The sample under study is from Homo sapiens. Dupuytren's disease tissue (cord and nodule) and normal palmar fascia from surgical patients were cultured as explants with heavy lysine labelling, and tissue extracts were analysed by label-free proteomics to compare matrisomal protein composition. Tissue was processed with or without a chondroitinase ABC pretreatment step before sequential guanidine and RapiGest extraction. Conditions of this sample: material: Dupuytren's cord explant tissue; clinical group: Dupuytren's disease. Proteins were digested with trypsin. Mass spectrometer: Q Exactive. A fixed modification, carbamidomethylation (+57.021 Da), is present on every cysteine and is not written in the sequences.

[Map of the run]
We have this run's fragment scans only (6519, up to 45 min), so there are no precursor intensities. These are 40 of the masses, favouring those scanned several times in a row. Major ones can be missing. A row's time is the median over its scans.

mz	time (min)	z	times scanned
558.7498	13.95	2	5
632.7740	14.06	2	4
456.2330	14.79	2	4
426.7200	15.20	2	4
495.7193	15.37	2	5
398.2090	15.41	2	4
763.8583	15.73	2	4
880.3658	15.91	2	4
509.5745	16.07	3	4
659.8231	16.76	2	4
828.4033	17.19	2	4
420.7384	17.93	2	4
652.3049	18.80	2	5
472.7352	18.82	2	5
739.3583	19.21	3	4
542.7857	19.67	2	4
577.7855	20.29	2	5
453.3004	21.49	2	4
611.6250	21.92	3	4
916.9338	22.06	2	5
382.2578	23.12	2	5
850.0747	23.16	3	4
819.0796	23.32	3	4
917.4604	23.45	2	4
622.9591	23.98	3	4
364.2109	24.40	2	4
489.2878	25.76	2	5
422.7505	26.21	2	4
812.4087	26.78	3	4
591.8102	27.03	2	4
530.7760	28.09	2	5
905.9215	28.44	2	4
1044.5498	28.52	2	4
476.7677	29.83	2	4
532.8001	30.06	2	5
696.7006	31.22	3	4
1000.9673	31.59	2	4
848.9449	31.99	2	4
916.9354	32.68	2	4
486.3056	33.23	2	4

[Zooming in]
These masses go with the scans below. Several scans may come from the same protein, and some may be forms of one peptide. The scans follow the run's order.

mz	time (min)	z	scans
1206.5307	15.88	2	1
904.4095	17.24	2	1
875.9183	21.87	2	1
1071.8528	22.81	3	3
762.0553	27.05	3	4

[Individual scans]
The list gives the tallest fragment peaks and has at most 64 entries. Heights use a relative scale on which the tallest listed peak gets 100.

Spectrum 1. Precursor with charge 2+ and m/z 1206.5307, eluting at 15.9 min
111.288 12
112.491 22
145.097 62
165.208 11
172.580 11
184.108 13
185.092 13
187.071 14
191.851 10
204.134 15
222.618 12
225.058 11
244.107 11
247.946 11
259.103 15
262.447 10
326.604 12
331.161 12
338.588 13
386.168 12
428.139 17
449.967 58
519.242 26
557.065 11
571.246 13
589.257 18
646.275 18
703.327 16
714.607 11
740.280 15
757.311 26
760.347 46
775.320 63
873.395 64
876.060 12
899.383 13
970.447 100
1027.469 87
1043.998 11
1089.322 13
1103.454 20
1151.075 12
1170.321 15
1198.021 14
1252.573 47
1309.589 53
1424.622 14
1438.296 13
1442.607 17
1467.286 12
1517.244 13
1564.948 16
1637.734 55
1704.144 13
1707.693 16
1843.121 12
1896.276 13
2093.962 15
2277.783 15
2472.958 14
Assignment: no peptide assigned

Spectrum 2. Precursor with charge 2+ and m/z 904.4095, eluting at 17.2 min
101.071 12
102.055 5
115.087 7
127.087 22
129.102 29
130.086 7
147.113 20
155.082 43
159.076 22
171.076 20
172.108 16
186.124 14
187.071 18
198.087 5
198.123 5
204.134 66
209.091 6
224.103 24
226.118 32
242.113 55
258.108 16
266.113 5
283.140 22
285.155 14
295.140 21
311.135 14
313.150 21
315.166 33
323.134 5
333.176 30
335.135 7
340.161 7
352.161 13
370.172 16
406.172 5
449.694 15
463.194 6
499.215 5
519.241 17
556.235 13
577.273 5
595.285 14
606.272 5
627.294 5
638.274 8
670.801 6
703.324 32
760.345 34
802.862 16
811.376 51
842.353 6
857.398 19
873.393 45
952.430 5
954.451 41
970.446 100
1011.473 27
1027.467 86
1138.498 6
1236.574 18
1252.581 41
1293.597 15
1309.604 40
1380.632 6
Assignment: GEPGSAGPQGPP(+15.99)GPSGEEGK
How sure: moderate
Not ruled out: none found
From: Collagen alpha-2(I) chain (COL1A2, P08123), if the peptide is right
Identified fragments:
mz,ion
970.45,y10
1027.47,y11
204.13,y2
242.11,internal PGS
811.38,y18(2+)
873.39,y9
155.08,internal PG
1252.58,y13
1309.60,y14
760.35,y8
315.17,y3-H2O
226.12,internal PQ
703.32,y7
333.18,y3
129.10,y1-H2O
224.10,internal PGS-H2O
127.09,internal PG-CO
283.14,internal GPQ
159.08,a2
313.15,internal PGSA
147.11,y1
171.08,internal P(+15.99)G
187.07,b2
519.24,y5
802.86,y18-NH3(2+)
370.17,internal PGSAG
186.12,y2-H2O
556.24,b7
101.07,Q immonium
340.16,internal GPQG
130.09,y1-NH3
1380.63,y15
1138.50,y12-NH3
323.13,b4-H2O
952.43,y10-H2O
198.12,internal PQ-CO
102.06,E immonium
266.11,b3-H2O
499.22,b6
606.27,y6

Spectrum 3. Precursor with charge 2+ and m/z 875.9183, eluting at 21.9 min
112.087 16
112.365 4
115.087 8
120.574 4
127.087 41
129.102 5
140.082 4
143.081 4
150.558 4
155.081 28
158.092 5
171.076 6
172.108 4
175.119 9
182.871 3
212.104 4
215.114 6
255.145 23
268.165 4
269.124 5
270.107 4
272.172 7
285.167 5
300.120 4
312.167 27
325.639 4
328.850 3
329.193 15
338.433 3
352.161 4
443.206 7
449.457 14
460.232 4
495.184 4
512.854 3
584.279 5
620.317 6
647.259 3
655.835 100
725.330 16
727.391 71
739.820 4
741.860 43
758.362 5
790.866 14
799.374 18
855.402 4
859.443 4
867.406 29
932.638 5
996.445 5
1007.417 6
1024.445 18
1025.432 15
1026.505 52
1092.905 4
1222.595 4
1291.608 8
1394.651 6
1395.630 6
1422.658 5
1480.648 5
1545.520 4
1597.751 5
Assignment: GPNGDAGRP(+15.99)GEPGLMGPR
How sure: moderate
Not ruled out: none found
From: Collagen alpha-2(I) chain (COL1A2, P08123), if the peptide is right
Identified fragments:
mz,ion
655.84,y13(2+)
727.39,y7
1026.51,y10
741.86,y15(2+)
127.09,a2
867.41,prec-NH3(2+)
155.08,b2
312.17,y3-NH3
255.15,y2-NH3
1024.45,b11
112.09,R-NH3 immonium
725.33,b8
329.19,y3
175.12,y1
1291.61,b14
272.17,y2
443.21,y4-NH3
1007.42,b11-NH3
620.32,y12(2+)
171.08,internal P(+15.99)G
996.45,a11
158.09,y1-NH3
269.12,b3
285.17,internal AGR
1222.60,y12-NH3
300.12,internal P(+15.99)GE
143.08,internal P(+15.99)G-CO
495.18,b6-NH3
268.17,internal PGL
460.23,y4
212.10,internal PN

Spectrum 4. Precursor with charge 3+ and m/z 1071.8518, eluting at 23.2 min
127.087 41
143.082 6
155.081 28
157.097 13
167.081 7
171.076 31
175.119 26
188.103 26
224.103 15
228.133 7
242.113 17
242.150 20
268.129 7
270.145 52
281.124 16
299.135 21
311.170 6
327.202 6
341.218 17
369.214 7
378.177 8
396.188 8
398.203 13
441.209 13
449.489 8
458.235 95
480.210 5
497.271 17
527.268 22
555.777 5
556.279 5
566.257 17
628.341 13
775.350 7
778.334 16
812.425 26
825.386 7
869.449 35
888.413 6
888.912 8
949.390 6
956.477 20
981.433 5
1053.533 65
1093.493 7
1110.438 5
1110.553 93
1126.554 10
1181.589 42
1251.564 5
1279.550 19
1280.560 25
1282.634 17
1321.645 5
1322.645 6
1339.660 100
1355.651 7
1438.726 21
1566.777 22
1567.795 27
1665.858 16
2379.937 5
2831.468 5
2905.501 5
Assignment: GPSGPP(+15.99)GP(+15.99)DGNKGEP(+15.99)GVVGAVGTAGPSGPSGLPGER
How sure: very weak
Not ruled out: none found
From: Collagen alpha-2(I) chain (COL1A2, P08123), if the peptide is right
Identified fragments:
mz,ion
1339.66,y15
458.24,y4
1110.55,y12
1053.53,y11
270.15,internal P(+15.99)GV
1181.59,y13
127.09,a2
869.45,y9
171.08,internal P(+15.99)G
155.08,b2
812.43,y8
175.12,y1
1280.56,b14 iso1
527.27,y11(2+)
1566.78,y18
299.14,b4
1438.73,y16
956.48,y10
1279.55,b14
497.27,internal P(+15.99)GVVGA
1282.63,y14
242.11,b3
566.26,b7
1665.86,y19
281.12,b4-H2O
224.10,b3-H2O
157.10,internal GV
628.34,y6
441.21,y4-NH3
398.20,y8-NH3(2+)
396.19,b5
888.91,b20(2+) iso1
378.18,b5-H2O
228.13,internal VGA
1093.49,b12
268.13,internal GPP(+15.99)
369.21,internal P(+15.99)GVV
143.08,internal P(+15.99)G-CO
1322.65,y15-H2O iso1
888.41,b20(2+)
327.20,internal VVGA
556.28,y12(2+) iso1
1321.65,y15-H2O
1251.56,a14
555.78,y12(2+)

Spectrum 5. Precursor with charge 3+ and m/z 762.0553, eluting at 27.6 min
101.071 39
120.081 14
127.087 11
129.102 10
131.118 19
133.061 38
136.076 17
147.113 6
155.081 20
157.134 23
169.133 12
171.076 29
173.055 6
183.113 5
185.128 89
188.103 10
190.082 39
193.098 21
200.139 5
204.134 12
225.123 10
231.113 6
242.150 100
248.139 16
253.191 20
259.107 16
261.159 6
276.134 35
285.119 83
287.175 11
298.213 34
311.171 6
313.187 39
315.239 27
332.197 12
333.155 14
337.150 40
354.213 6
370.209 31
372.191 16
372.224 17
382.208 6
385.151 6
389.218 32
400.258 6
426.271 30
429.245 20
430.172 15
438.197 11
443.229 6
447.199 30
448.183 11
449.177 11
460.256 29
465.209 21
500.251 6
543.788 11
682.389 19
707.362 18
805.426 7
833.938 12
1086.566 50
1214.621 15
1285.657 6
Assignment: GYP(+15.99)GNIGPVGAAGAP(+15.99)GPHGPVGPAGK
How sure: very weak
Not ruled out: none found
From: Collagen alpha-2(I) chain (COL1A2, P08123), if the peptide is right
Identified fragments:
mz,ion
1086.57,y12
313.19,y7(2+)
193.10,a2
429.25,y5
682.39,y8
707.36,y17(2+)
372.22,y4
136.08,Y immonium
1214.62,y14
833.94,y20(2+)
204.13,y2
543.79,y12(2+)
129.10,y1-H2O
805.43,y19(2+)
1285.66,y15
354.21,y4-H2O
147.11,y1

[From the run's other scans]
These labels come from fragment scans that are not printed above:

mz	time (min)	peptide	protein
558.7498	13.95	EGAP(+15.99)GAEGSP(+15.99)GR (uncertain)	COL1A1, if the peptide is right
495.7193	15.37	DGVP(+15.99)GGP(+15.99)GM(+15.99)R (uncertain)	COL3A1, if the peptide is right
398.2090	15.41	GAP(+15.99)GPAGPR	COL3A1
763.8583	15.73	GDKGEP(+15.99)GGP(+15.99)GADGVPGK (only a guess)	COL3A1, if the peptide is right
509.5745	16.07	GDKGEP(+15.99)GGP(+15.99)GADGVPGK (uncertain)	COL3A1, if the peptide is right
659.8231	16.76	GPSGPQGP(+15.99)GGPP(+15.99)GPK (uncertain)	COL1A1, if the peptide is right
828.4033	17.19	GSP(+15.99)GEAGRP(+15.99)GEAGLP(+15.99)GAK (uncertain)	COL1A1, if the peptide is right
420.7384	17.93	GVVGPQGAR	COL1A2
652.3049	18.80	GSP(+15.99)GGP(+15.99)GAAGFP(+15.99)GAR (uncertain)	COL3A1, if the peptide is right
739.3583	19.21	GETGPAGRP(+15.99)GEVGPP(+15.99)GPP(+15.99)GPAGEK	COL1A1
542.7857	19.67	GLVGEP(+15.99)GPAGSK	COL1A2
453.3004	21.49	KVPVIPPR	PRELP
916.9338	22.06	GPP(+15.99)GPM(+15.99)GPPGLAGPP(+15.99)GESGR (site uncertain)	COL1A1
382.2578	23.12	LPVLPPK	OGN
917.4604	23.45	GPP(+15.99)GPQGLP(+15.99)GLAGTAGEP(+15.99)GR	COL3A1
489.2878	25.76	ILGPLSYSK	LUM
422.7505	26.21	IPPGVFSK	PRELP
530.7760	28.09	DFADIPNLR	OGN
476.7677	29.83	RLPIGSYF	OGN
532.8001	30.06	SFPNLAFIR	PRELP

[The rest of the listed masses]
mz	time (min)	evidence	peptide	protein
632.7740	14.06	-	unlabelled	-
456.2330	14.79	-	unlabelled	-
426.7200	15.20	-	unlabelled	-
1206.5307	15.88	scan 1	unlabelled	-
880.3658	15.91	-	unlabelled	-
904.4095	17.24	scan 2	GEPGSAGPQGPP(+15.99)GPSGEEGK (uncertain)	COL1A2, if the peptide is right
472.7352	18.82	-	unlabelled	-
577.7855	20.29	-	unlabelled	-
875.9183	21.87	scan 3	GPNGDAGRP(+15.99)GEPGLMGPR (uncertain)	COL1A2, if the peptide is right
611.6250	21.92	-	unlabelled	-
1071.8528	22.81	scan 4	GPSGPP(+15.99)GP(+15.99)DGNKGEP(+15.99)GVVGAVGTAGPSGPSGLPGER (only a guess)	COL1A2, if the peptide is right
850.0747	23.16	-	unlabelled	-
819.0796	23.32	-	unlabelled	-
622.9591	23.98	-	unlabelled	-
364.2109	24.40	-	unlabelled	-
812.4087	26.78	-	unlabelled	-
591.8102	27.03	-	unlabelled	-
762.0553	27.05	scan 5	GYP(+15.99)GNIGPVGAAGAP(+15.99)GPHGPVGPAGK (only a guess)	COL1A2, if the peptide is right
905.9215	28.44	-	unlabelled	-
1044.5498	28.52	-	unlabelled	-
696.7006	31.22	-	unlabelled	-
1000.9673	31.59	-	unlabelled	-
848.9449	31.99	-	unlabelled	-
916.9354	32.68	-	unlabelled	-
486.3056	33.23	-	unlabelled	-